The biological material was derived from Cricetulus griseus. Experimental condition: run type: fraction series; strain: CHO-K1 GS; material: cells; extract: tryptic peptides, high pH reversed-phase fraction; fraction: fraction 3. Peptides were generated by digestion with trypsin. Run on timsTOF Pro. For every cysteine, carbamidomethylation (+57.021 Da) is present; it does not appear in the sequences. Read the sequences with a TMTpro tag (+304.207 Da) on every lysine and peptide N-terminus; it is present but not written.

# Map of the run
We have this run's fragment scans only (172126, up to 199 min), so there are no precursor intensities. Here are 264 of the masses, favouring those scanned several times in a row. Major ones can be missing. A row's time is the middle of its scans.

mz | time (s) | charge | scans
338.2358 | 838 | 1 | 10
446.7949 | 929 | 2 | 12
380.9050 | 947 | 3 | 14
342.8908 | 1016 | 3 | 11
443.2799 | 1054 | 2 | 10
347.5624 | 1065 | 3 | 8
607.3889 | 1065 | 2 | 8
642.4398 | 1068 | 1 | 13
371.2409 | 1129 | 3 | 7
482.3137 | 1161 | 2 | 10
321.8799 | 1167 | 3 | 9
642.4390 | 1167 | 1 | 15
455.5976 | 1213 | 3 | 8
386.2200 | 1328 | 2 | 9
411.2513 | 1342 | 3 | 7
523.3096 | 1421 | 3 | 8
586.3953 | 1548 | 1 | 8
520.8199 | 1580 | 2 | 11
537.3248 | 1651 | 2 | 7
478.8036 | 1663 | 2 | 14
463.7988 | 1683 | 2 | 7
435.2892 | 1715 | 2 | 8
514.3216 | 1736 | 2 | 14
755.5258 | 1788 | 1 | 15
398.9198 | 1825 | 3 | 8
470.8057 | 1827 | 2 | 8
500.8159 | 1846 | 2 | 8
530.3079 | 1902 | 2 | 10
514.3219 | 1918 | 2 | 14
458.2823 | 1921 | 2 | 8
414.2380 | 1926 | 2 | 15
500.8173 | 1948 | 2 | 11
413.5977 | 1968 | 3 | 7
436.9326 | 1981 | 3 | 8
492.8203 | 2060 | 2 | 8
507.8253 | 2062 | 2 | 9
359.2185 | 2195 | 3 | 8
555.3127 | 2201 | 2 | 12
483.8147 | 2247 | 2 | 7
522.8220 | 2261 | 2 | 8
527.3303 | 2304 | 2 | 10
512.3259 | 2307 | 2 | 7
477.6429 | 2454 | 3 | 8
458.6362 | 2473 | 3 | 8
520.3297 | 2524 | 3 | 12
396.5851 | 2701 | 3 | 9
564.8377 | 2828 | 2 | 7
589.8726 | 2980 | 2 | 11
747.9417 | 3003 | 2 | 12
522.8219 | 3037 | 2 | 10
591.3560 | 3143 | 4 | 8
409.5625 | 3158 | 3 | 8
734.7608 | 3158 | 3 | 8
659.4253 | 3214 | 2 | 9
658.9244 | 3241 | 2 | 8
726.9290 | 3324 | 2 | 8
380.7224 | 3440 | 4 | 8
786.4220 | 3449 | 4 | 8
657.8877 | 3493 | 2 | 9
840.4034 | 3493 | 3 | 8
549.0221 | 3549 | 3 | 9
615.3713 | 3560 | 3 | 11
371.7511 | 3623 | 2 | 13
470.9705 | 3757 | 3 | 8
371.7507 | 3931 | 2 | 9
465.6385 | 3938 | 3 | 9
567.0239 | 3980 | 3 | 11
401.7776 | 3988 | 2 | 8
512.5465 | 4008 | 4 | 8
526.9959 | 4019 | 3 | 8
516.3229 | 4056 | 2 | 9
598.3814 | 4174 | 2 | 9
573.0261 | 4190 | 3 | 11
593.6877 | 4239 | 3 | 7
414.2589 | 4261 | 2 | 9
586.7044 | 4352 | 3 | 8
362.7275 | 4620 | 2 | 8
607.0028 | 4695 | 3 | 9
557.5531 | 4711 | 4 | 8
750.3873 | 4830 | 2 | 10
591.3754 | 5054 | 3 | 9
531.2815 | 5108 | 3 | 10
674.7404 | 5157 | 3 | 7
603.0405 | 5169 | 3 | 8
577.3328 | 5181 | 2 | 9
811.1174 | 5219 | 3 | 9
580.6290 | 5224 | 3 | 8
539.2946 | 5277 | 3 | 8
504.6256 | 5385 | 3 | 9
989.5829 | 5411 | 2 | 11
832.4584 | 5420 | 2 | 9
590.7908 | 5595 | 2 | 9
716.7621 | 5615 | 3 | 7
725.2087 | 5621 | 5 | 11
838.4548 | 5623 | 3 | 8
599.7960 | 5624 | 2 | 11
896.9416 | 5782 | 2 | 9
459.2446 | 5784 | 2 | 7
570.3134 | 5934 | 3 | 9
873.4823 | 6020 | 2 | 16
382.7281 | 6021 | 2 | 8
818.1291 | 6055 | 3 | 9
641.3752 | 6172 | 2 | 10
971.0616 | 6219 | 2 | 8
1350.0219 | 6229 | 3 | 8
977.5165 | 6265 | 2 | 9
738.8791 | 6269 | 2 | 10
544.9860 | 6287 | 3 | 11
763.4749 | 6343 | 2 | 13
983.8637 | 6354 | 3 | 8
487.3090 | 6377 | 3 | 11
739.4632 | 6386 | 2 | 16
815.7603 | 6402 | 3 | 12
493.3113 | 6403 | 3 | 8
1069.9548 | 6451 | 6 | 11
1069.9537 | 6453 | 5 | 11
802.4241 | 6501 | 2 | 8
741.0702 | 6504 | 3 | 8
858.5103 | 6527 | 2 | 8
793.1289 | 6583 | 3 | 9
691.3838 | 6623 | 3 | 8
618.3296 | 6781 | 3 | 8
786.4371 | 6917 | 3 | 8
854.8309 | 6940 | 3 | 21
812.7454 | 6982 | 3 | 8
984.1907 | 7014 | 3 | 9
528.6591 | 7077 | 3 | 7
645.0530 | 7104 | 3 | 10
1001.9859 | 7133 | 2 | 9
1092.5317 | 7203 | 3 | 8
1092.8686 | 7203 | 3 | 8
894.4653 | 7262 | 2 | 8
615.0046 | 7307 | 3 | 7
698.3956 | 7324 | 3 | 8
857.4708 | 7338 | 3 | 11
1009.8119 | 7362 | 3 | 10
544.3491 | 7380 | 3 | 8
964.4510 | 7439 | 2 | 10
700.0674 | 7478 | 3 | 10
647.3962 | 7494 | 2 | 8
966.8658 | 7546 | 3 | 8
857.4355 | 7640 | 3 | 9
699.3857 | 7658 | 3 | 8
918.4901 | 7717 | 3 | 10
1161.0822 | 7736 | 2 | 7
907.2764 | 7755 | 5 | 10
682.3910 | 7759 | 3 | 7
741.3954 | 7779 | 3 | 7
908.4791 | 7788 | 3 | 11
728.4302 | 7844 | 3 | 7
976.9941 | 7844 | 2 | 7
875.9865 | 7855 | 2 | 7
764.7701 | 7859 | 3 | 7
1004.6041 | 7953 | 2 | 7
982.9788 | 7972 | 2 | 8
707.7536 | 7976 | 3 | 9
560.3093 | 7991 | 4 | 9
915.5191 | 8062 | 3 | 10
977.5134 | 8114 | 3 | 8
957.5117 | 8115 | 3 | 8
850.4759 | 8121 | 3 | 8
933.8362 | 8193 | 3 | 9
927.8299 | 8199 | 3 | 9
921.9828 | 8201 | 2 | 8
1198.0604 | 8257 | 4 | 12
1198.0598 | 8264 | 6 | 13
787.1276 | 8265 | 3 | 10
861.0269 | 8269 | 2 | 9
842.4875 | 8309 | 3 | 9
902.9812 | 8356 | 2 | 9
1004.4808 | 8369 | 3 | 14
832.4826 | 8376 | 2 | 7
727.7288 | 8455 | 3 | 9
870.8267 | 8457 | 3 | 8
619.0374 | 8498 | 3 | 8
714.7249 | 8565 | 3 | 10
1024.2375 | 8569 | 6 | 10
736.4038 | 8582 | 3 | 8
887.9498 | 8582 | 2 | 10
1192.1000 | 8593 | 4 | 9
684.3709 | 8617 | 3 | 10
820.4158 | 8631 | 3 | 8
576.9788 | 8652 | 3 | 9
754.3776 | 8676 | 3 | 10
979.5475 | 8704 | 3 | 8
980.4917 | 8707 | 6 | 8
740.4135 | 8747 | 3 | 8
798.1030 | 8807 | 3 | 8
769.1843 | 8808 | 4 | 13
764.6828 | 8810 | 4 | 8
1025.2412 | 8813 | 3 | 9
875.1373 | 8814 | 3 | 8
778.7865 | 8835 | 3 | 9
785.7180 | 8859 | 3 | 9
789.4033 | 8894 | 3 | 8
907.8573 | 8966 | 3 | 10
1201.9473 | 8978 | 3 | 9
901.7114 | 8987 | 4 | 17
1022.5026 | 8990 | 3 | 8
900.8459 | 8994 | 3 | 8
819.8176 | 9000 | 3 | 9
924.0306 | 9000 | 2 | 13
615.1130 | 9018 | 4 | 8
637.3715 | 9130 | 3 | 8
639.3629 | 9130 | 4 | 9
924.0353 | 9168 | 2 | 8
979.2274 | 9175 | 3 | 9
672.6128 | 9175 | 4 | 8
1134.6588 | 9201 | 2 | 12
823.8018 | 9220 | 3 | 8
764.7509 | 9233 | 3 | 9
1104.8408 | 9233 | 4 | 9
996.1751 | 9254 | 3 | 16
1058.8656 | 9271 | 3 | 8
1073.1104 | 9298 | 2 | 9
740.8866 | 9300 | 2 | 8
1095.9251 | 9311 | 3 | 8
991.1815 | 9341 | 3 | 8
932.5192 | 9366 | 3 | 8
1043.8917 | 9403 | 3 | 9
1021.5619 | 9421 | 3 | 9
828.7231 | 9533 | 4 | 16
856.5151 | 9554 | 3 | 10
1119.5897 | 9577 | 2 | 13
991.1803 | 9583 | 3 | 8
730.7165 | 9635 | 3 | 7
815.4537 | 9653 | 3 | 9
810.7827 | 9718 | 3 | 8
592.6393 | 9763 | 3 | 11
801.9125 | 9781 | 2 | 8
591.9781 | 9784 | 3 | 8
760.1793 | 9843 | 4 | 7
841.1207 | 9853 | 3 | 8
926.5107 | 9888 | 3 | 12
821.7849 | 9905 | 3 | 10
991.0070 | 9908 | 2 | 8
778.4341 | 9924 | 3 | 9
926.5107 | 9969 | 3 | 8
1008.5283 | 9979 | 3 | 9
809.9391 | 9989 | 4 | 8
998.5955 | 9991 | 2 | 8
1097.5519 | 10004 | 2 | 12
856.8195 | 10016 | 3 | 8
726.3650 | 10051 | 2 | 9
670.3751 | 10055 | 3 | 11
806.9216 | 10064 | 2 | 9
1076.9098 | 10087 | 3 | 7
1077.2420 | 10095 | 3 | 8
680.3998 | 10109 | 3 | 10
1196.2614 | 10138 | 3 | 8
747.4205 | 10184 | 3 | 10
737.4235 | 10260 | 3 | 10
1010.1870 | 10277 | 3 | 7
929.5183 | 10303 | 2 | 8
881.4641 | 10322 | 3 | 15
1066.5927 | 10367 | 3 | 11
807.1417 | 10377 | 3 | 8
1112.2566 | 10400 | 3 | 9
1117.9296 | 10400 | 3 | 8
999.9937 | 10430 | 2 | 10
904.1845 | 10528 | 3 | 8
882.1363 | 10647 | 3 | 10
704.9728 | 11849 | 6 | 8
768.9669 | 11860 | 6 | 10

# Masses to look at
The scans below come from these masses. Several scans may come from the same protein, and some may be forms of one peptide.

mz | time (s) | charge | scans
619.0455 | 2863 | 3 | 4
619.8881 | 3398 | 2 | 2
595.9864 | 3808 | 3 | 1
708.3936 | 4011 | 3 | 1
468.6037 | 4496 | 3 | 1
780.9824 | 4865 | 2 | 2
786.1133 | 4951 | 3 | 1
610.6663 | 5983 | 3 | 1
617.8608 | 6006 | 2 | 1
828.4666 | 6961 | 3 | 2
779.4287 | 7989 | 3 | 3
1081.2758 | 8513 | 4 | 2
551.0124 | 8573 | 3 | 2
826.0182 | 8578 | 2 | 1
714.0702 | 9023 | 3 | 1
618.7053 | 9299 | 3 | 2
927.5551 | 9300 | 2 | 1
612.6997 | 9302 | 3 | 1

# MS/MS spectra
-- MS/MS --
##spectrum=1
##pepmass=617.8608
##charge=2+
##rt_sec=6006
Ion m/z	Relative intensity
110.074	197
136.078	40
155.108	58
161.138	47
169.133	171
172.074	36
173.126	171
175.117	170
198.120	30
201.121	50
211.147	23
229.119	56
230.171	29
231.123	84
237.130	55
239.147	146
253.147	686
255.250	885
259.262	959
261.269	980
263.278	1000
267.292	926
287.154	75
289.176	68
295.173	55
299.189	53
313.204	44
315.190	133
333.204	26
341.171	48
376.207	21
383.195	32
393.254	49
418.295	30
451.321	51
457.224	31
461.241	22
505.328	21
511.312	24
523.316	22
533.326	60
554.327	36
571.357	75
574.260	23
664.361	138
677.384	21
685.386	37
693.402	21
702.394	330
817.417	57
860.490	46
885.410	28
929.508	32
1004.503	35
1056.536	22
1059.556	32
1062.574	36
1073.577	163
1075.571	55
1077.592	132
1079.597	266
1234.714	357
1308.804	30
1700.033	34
What each peak is:
1234.714 precursor
702.394 y6
175.117 y1
664.361 b3
571.357 y5
533.326 b2
817.417 y7
860.490 b5
554.327 y5-NH3
418.295 b1
505.328 a2
Rank 1: LDMPVTVR, 0.90

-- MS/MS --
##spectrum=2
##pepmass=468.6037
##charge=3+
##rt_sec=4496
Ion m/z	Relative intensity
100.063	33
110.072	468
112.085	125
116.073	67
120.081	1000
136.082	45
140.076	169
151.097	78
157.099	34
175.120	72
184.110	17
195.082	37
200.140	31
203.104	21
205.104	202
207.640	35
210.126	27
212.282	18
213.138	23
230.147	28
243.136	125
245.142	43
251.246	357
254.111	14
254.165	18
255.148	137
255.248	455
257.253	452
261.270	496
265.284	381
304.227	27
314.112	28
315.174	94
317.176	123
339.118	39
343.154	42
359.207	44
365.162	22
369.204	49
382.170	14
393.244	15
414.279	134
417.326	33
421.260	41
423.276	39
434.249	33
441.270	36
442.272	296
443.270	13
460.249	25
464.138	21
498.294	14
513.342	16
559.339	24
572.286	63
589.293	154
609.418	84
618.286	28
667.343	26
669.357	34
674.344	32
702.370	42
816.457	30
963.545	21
What each peak is:
120.081 F immonium
110.072 H immonium
442.272 b1
589.293 y5
255.148 y2-NH3
414.279 a1
112.085 R-NH3 immonium
175.120 y1
359.207 y3
702.370 y6
460.249 y4
Rank 1: HFLIETSPR, 0.98

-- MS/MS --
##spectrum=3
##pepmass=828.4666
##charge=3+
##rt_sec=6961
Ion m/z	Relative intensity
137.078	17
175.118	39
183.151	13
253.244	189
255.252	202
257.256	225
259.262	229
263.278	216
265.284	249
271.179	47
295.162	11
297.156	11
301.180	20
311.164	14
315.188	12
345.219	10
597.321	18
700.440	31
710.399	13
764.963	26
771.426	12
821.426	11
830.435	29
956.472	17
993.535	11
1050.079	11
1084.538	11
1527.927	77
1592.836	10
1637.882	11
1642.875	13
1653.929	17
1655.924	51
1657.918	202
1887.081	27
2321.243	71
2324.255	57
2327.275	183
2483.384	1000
What each peak is:
2483.384 precursor
1527.927 y12
271.179 y2-NH3
175.118 y1
700.440 y10++
1887.081 y15
597.321 b2
956.472 b5
710.399 b3
771.426 y7
1084.538 b7
1050.079 b14++
993.535 b13++
Rank 1: YEIMDGAPVKGESIPIR, 0.90

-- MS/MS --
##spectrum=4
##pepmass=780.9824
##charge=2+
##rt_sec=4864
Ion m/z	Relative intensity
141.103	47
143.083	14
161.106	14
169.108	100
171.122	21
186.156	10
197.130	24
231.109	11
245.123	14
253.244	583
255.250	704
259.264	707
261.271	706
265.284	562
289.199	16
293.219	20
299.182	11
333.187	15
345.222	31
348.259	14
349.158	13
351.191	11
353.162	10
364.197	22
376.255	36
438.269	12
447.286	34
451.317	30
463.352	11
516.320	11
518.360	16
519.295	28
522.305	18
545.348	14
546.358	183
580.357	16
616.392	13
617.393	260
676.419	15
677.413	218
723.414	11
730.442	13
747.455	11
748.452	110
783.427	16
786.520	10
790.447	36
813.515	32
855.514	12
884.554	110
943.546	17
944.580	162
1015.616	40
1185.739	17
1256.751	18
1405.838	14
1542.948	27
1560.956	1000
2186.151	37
What each peak is:
1560.956 precursor
617.393 b4
677.413 y3
546.358 b3
944.580 y6
884.554 b7
748.452 y4
1015.616 y7
376.255 b1
447.286 b2
813.515 b6
451.317 y1
1185.739 y9
518.360 a3
580.357 y2
348.259 a1
730.442 y4-H2O
Rank 1: AAVAPVAPEK, 0.99

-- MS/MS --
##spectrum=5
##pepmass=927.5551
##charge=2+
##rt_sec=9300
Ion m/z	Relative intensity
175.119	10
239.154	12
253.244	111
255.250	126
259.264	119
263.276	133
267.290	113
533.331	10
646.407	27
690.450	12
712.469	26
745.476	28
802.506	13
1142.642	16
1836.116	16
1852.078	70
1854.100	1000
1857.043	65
What each peak is:
1854.100 precursor
745.476 b4
646.407 b3
712.469 y6
1142.642 b9
802.506 b5
175.119 y1
533.331 b2
Rank 1: DLLVGPGADLLLTPR, 0.90

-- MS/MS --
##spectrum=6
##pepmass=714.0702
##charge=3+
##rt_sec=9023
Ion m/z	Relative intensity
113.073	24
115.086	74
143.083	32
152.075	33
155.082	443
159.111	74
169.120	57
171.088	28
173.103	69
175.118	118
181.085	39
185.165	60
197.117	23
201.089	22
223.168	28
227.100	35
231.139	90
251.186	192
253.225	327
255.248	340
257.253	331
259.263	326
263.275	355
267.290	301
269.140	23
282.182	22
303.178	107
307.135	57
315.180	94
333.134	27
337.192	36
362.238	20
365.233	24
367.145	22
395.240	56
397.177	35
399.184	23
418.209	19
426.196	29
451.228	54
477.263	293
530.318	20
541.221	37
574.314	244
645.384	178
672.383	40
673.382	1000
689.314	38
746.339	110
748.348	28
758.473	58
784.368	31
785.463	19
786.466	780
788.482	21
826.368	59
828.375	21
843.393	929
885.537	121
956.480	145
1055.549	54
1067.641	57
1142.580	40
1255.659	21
What each peak is:
673.382 b4
843.393 y8
786.466 b5
155.082 PG internal
477.263 b2
574.314 b3
645.384 a4
956.480 y9
885.537 b6
175.118 y1
746.339 y7
303.178 y2
115.086 AA-CO internal
826.368 y8-NH3
758.473 a5
1067.641 b8-H2O
1055.549 y10
1142.580 y11
689.314 y6
541.221 PGAAED internal
143.083 AA internal
426.196 PGAAE internal
201.089 y3-NH3++
1255.659 y12
362.238 b1
418.209 y3
Rank 1: GDPVLVLSVIPGAAEDQR, 0.99

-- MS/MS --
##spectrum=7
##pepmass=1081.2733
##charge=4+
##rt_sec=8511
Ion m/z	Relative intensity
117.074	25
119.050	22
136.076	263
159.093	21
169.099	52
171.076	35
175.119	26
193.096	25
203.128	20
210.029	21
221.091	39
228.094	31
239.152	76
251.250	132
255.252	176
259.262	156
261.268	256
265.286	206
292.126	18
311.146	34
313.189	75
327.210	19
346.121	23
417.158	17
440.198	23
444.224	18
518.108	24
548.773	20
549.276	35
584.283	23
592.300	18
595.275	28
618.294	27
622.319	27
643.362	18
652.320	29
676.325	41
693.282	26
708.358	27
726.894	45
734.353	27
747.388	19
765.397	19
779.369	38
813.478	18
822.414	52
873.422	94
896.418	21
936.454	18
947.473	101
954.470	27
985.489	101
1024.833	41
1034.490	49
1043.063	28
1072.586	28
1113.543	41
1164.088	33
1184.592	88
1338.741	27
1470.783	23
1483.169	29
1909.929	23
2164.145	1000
What each peak is:
136.076 Y immonium
985.489 b7
947.473 y9
1184.592 b9
822.414 b6
1034.490 y10
1113.543 b8
652.320 y13++
595.275 y12-NH3++
954.470 y19++
175.119 y1
747.388 b5-H2O
765.397 b5
Rank 1: QSSASGYQAPSTPSFPVSPAYYPGLSSPATSPSPDSAAFR, 0.90

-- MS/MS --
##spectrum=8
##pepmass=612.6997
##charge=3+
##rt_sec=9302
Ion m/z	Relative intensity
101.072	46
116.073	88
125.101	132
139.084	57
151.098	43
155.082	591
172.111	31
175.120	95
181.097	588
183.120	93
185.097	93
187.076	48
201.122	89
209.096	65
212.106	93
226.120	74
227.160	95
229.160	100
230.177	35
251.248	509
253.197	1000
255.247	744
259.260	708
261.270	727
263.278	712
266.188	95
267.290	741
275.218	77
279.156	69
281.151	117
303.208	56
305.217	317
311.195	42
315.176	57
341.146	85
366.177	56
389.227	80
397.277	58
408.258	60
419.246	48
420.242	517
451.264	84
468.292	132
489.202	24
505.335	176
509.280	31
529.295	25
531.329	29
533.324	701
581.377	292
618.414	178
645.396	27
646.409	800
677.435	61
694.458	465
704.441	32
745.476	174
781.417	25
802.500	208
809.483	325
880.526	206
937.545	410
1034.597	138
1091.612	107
Relative to scan 5, the neutral mass is about 18.02 Da lighter. The peaks in common include that scan's b2, b3, b4, b5 and y1. Moved by the same mass: that scan's y6 to 694.458.
What each peak is:
646.409 b3
533.324 b2
420.242 b1
694.458 y6
937.545 y9
809.483 y7
581.377 y5
802.500 b5
880.526 y8
618.414 a3
505.335 a2
745.476 b4
1034.597 y10
468.292 y4
1091.612 y11
175.120 y1
341.146 PGAD internal
451.264 y4-NH3
226.120 PGA internal
677.435 y6-NH3
Rank 1: DLLVGPGADLLLT[Dehydrated]PR, 0.85; alternatively none of these, 0.15

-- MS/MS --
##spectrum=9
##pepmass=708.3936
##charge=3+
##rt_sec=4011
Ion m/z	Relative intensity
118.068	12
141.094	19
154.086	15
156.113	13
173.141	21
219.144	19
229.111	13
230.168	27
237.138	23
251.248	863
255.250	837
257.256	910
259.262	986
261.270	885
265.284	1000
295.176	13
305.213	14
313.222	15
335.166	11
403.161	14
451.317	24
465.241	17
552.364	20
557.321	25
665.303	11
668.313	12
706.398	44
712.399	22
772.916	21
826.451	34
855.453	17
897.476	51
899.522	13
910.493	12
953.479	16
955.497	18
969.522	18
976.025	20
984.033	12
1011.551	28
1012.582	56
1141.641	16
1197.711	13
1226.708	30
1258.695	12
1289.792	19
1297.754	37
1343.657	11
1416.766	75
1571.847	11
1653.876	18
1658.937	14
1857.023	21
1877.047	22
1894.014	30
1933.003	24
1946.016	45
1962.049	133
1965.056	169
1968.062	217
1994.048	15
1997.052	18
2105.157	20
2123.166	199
What each peak is:
1012.582 b3
897.476 y5
706.398 b7++
1297.754 b6
826.451 y4
1226.708 b5
557.321 b4++
451.317 y1
712.399 y3
552.364 y2
465.241 b1
305.213 tag ion
1658.937 y9
1571.847 b8
Rank 1: CKDTLANCTK, 0.90

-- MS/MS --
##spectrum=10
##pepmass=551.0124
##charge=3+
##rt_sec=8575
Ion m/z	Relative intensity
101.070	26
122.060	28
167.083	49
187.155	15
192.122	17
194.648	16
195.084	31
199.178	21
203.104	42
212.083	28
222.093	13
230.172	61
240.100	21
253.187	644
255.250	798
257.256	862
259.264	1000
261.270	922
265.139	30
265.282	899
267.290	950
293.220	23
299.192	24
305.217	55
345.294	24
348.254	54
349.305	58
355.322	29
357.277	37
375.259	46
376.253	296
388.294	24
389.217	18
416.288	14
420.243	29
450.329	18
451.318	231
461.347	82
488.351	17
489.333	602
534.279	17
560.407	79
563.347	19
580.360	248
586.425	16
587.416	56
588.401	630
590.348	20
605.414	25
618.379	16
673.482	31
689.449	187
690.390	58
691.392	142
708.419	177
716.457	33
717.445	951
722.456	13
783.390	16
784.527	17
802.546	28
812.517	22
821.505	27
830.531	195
What each peak is:
717.445 b4
588.401 b3
489.333 b2
376.253 b1
580.360 y2
451.318 y1
830.531 b5
689.449 a4
708.419 y3
691.392 y3-NH3
560.407 a3
348.254 a1
821.505 y4
101.070 Q immonium
812.517 b5-H2O
Rank 1: ALVELLQEK, 0.99

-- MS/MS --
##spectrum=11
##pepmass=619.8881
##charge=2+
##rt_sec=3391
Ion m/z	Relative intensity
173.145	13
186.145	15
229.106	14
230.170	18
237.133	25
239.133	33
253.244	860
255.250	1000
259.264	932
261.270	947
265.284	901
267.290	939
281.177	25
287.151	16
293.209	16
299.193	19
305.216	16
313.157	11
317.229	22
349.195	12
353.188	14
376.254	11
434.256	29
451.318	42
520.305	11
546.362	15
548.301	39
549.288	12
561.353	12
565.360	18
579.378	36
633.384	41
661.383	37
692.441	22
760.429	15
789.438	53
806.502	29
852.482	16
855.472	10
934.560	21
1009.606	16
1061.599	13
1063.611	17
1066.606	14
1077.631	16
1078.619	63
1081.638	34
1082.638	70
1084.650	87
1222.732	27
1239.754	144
What each peak is:
451.318 y1
806.502 y5
565.360 y3
305.216 tag ion
376.254 b1
Rank 1: AGQLGGK, 0.20; alternatively AGQVGAK, 0.15; alternatively none of these, 0.65

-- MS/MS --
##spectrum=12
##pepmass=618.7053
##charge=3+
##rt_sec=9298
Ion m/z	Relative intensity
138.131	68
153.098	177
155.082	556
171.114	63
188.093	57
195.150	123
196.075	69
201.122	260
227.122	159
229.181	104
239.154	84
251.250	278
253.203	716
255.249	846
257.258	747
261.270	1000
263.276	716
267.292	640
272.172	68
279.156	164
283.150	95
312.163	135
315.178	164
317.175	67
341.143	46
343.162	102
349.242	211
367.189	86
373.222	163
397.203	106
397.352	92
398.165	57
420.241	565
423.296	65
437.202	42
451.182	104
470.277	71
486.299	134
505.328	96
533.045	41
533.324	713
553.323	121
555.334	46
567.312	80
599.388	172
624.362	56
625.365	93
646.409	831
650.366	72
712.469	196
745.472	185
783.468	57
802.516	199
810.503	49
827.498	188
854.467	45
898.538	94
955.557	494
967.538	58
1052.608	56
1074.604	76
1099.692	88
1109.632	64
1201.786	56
Same neutral mass as scan 5, in a different charge state and at about the same time. Recurring here: that scan's b2, b3, b4 and y6.
What each peak is:
646.409 b3
533.324 b2
420.241 b1
955.557 y9
712.469 y6
827.498 y7
745.472 b4
599.388 y5
373.222 y3
486.299 y4
505.328 a2
898.538 y8
567.312 PGADLL internal
272.172 y2
1109.632 y11
1052.608 y10
341.143 PGAD internal
Rank 1: DLLVGPGADLLLTPR, 0.99

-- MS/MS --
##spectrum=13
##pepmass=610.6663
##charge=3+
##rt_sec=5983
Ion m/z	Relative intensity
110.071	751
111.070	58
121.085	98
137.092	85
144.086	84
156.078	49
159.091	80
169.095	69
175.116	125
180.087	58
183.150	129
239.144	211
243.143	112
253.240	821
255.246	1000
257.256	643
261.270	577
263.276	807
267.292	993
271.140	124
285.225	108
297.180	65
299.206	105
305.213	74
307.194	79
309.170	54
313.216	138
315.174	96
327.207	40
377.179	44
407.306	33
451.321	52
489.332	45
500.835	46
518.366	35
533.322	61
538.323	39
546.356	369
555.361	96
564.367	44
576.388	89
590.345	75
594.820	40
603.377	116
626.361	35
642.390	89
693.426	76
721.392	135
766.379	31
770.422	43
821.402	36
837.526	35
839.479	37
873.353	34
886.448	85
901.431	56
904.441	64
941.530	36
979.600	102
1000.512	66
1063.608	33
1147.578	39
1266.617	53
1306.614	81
What each peak is:
110.071 H immonium
546.356 b3
175.116 y1
555.361 y5
642.390 y6
886.448 y8
305.213 tag ion
1000.512 y9
1266.617 y11-H2O
489.332 b2
1147.578 y10
518.366 a3
Rank 1: IAGHFNDESPLGLR, 0.70; alternatively none of these, 0.30

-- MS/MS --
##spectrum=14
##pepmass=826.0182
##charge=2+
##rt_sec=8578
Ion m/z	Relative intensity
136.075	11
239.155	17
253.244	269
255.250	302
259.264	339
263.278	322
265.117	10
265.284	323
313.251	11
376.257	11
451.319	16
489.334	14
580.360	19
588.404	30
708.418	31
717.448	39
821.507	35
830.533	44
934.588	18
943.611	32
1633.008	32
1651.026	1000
Same neutral mass as scan 10, in a different charge state and at about the same time. The peaks in common include that scan's b2, b3, b4, b5, y1, y2, y3 and y4.
What each peak is:
1651.026 precursor
830.533 b5
717.448 b4
821.507 y4
943.611 b6
708.418 y3
588.404 b3
580.360 y2
934.588 y5
451.319 y1
489.334 b2
376.257 b1
Rank 1: ALVELLQEK, 0.90

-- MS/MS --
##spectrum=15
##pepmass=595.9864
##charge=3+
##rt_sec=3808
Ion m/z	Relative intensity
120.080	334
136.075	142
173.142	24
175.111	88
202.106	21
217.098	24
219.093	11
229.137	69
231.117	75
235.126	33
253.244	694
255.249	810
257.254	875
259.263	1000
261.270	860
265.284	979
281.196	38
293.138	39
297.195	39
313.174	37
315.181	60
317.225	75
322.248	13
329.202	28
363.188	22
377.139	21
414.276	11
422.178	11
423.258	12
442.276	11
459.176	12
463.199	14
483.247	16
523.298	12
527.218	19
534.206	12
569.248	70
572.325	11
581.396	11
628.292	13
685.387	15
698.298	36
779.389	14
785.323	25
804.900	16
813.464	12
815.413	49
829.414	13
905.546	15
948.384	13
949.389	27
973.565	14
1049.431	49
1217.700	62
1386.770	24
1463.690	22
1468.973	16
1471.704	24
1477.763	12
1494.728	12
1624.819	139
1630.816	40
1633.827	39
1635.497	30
What each peak is:
120.080 F immonium
136.075 Y immonium
569.248 y4
1217.700 b5
1049.431 y8
785.323 y6
948.384 y7
422.178 y3
Rank 1: KTYSEFCSR, 0.90

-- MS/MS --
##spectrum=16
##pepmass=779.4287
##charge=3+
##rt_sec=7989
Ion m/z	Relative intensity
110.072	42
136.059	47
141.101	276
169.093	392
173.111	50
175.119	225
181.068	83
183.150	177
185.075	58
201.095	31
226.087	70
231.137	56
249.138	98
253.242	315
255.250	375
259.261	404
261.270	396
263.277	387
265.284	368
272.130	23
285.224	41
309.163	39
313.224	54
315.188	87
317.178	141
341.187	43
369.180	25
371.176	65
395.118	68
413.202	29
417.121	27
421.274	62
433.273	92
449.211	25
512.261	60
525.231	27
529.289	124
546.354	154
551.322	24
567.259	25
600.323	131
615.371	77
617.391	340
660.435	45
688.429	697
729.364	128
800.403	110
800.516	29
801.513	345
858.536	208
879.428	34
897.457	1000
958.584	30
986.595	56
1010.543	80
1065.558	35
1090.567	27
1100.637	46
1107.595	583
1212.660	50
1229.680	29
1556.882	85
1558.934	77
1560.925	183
What each peak is:
897.457 y8
688.429 b4
1107.595 y10
801.513 b5
617.391 b3
175.119 y1
858.536 b6
546.354 b2
600.323 y5
729.364 y6
529.289 y4
800.403 y7
433.273 b1
1010.543 y9
512.261 y4-NH3
986.595 b7
1212.660 b9-NH3
1100.637 b8
660.435 a4
1229.680 b9
1090.567 y10-NH3
Rank 1: QLAALGQNEPLPAEAPWAR, 0.99

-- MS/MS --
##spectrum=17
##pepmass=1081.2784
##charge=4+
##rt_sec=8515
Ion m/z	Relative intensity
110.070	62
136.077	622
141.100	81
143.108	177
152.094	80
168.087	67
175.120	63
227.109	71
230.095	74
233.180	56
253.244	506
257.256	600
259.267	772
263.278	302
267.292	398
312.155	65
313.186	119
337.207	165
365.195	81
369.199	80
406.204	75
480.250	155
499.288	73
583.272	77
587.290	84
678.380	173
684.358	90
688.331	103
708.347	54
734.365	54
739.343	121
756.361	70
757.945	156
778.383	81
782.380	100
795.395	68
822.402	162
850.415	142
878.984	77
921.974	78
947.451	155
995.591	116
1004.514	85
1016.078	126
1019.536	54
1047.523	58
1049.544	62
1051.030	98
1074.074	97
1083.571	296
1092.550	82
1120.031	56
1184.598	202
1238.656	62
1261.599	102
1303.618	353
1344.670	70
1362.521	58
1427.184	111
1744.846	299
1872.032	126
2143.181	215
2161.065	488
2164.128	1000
What each peak is:
136.077 Y immonium
1303.618 y13
1744.846 y18
1184.598 b9
678.380 b4
947.451 y9
850.415 y8
739.343 y15++
1427.184 y28++
1261.599 y25++
175.120 y1
1120.031 y22++
Rank 1: QSSASGYQAPSTPSFPVSPAYYPGLSSPATSPSPDSAAFR, 0.90

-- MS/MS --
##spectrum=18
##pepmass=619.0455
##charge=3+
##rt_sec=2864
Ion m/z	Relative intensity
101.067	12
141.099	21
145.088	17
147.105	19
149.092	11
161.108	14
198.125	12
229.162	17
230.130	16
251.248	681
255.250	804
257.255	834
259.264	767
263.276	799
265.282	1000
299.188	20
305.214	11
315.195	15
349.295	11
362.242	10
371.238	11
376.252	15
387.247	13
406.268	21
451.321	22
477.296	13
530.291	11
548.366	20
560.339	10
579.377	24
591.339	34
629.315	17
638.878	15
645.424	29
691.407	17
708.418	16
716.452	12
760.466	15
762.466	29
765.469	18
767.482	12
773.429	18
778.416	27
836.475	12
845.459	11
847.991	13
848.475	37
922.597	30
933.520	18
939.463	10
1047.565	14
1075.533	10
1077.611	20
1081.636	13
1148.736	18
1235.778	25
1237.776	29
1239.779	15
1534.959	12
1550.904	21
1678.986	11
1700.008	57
What each peak is:
922.597 b3
579.377 y2
451.321 y1
933.520 y5
708.418 y3
376.252 b1
638.878 b6++
1047.565 y6
836.475 y4
305.214 tag ion
Rank 1: AKNPQEQK, 0.90

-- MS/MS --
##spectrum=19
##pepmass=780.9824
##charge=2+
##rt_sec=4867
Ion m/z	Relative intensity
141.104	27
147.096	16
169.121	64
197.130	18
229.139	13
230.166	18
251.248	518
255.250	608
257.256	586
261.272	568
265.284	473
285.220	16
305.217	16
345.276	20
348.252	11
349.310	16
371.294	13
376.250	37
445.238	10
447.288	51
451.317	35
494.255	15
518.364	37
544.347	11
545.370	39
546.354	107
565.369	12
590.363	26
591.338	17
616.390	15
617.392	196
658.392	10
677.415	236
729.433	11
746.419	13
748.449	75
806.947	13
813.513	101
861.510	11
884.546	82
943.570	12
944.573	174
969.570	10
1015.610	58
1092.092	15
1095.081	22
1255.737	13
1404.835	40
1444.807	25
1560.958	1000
Same precursor as scan 4 and at about the same time. The peaks in common include that scan's b4, b6, b7, y1, y3, y4, y6 and y7.
What each peak is:
1560.958 precursor
677.415 y3
617.392 b4
944.573 y6
546.354 b3
813.513 b6
884.546 b7
748.449 y4
1015.610 y7
447.288 b2
376.250 b1
518.364 a3
451.317 y1
348.252 a1
Rank 1: AAVAPVAPEK, 0.99

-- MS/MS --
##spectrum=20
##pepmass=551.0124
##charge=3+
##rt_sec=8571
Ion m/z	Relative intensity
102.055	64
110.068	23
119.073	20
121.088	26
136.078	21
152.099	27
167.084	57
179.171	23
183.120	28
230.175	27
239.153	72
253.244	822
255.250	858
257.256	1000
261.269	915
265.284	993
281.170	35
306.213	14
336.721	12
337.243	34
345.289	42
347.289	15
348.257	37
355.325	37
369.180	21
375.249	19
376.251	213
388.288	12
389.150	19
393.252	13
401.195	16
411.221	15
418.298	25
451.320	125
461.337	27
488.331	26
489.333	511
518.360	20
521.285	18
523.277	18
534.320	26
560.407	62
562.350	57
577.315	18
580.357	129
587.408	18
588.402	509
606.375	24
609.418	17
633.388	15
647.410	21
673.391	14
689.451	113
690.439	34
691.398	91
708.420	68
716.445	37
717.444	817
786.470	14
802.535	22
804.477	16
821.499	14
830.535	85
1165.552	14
The same precursor as scan 10 and at about the same time. Shared peaks include scan 10's b2, b3, b4, b5, y1, y2, y3 and y4.
What each peak is:
717.444 b4
489.333 b2
588.402 b3
376.251 b1
580.357 y2
451.320 y1
689.451 a4
691.398 y3-NH3
830.535 b5
708.420 y3
102.055 E immonium
560.407 a3
562.350 y2-H2O
348.257 a1
461.337 a2
802.535 a5
804.477 y4-NH3
821.499 y4
Rank 1: ALVELLQEK, 0.99

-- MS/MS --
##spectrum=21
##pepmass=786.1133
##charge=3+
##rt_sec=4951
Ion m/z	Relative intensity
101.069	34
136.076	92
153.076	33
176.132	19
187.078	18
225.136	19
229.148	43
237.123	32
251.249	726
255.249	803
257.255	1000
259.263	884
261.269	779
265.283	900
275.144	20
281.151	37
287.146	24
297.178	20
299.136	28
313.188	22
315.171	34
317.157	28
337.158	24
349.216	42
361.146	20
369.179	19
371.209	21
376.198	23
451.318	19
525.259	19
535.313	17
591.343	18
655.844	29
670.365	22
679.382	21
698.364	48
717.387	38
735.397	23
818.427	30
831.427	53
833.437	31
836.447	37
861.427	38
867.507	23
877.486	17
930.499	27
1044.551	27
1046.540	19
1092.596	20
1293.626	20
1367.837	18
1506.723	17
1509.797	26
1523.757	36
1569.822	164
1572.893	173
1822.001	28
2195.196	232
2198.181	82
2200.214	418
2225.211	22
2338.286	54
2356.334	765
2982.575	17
What each peak is:
2356.334 precursor
136.076 Y immonium
698.364 b3
861.427 b4
101.069 Q immonium
833.437 a4
1822.001 y10
670.365 a3
451.318 y1
1367.837 y7
Rank 1: ETYYQGANLEKK, 0.90

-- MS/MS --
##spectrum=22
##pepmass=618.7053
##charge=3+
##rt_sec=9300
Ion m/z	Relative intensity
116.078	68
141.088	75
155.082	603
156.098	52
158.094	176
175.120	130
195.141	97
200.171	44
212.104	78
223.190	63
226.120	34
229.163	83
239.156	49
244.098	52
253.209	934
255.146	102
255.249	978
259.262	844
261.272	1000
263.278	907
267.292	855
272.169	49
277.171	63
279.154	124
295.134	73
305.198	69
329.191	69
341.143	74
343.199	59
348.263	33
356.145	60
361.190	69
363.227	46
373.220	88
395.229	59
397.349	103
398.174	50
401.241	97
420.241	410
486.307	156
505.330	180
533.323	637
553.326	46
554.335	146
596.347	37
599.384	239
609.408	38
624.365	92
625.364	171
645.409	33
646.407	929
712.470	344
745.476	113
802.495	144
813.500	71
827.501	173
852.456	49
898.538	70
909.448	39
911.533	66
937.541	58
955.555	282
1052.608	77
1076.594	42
The same precursor as scan 12 and at about the same time. Shared peaks include that scan's y3, y4, y5, y6, y7, y8, y9 and y10.
What each peak is:
646.407 b3
533.323 b2
420.241 b1
712.470 y6
955.555 y9
599.384 y5
505.330 a2
158.094 y1-NH3
827.501 y7
486.307 y4
802.495 b5
175.120 y1
745.476 b4
255.146 y2-NH3
373.220 y3
212.104 GPG internal
1052.608 y10
341.143 PGAD internal
898.538 y8
937.541 y9-H2O
272.169 y2
596.347 y12-NH3++
226.120 PGA internal
Rank 1: DLLVGPGADLLLTPR, 0.99

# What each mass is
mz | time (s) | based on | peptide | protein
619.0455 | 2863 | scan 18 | AKNPQEQK | ER membrane protein complex subunit 10 (G3I4T2)
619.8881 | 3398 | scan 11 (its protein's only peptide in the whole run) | AGQLGGK (only a guess) | XK-related protein (G3HY83), if the peptide is right (rests on one peptide)
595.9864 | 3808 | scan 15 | KTYSEFCSR | Arhgef2
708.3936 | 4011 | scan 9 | CKDTLANCTK | Arhgef2
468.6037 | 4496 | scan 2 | HFLIETSPR | Tensin-1 (A0A8C2MKQ4)
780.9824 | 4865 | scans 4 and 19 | AAVAPVAPEK | Arhgef2
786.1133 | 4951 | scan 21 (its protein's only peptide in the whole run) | ETYYQGANLEKK | Ebpl (rests on one peptide)
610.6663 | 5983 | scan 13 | IAGHFNDESPLGLR (uncertain) | Arhgef2, if the peptide is right
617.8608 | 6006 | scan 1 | LDMPVTVR | Arhgef2
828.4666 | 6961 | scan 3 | YEIMDGAPVKGESIPIR | Vps26a
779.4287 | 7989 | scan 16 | QLAALGQNEPLPAEAPWAR | Arhgef2
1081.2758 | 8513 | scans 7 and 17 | QSSASGYQAPSTPSFPVSPAYYPGLSSPATSPSPDSAAFR | Tensin-1 (A0A8C2MKQ4)
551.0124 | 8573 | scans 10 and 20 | ALVELLQEK | Arhgef2
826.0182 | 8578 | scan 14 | ALVELLQEK | Arhgef2
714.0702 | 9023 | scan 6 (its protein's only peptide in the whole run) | GDPVLVLSVIPGAAEDQR | Txndc15 (rests on one peptide)
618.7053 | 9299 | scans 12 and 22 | DLLVGPGADLLLTPR | Arhgef2
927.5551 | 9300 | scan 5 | DLLVGPGADLLLTPR | Arhgef2
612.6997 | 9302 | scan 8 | DLLVGPGADLLLT[Dehydrated]PR | Arhgef2

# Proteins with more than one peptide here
- Scans 1, 4, 5, 8, 9, 10, 12, 14, 15, 16, 19, 20 and 22: 7 peptides of Rho guanine nucleotide exchange factor 2 (Arhgef2, G3HGA3). These scans cover residues 124-133, 382-390, 649-657, 713-727, 835-844, 904-922 and 954-961 of its 1031 residues. Scan 13 may belong here too.
- Scans 2, 7 and 17: 2 peptides of Tensin-1 (A0A8C2MKQ4). These scans cover residues 1491-1530 and 1679-1687 of its 1888 residues.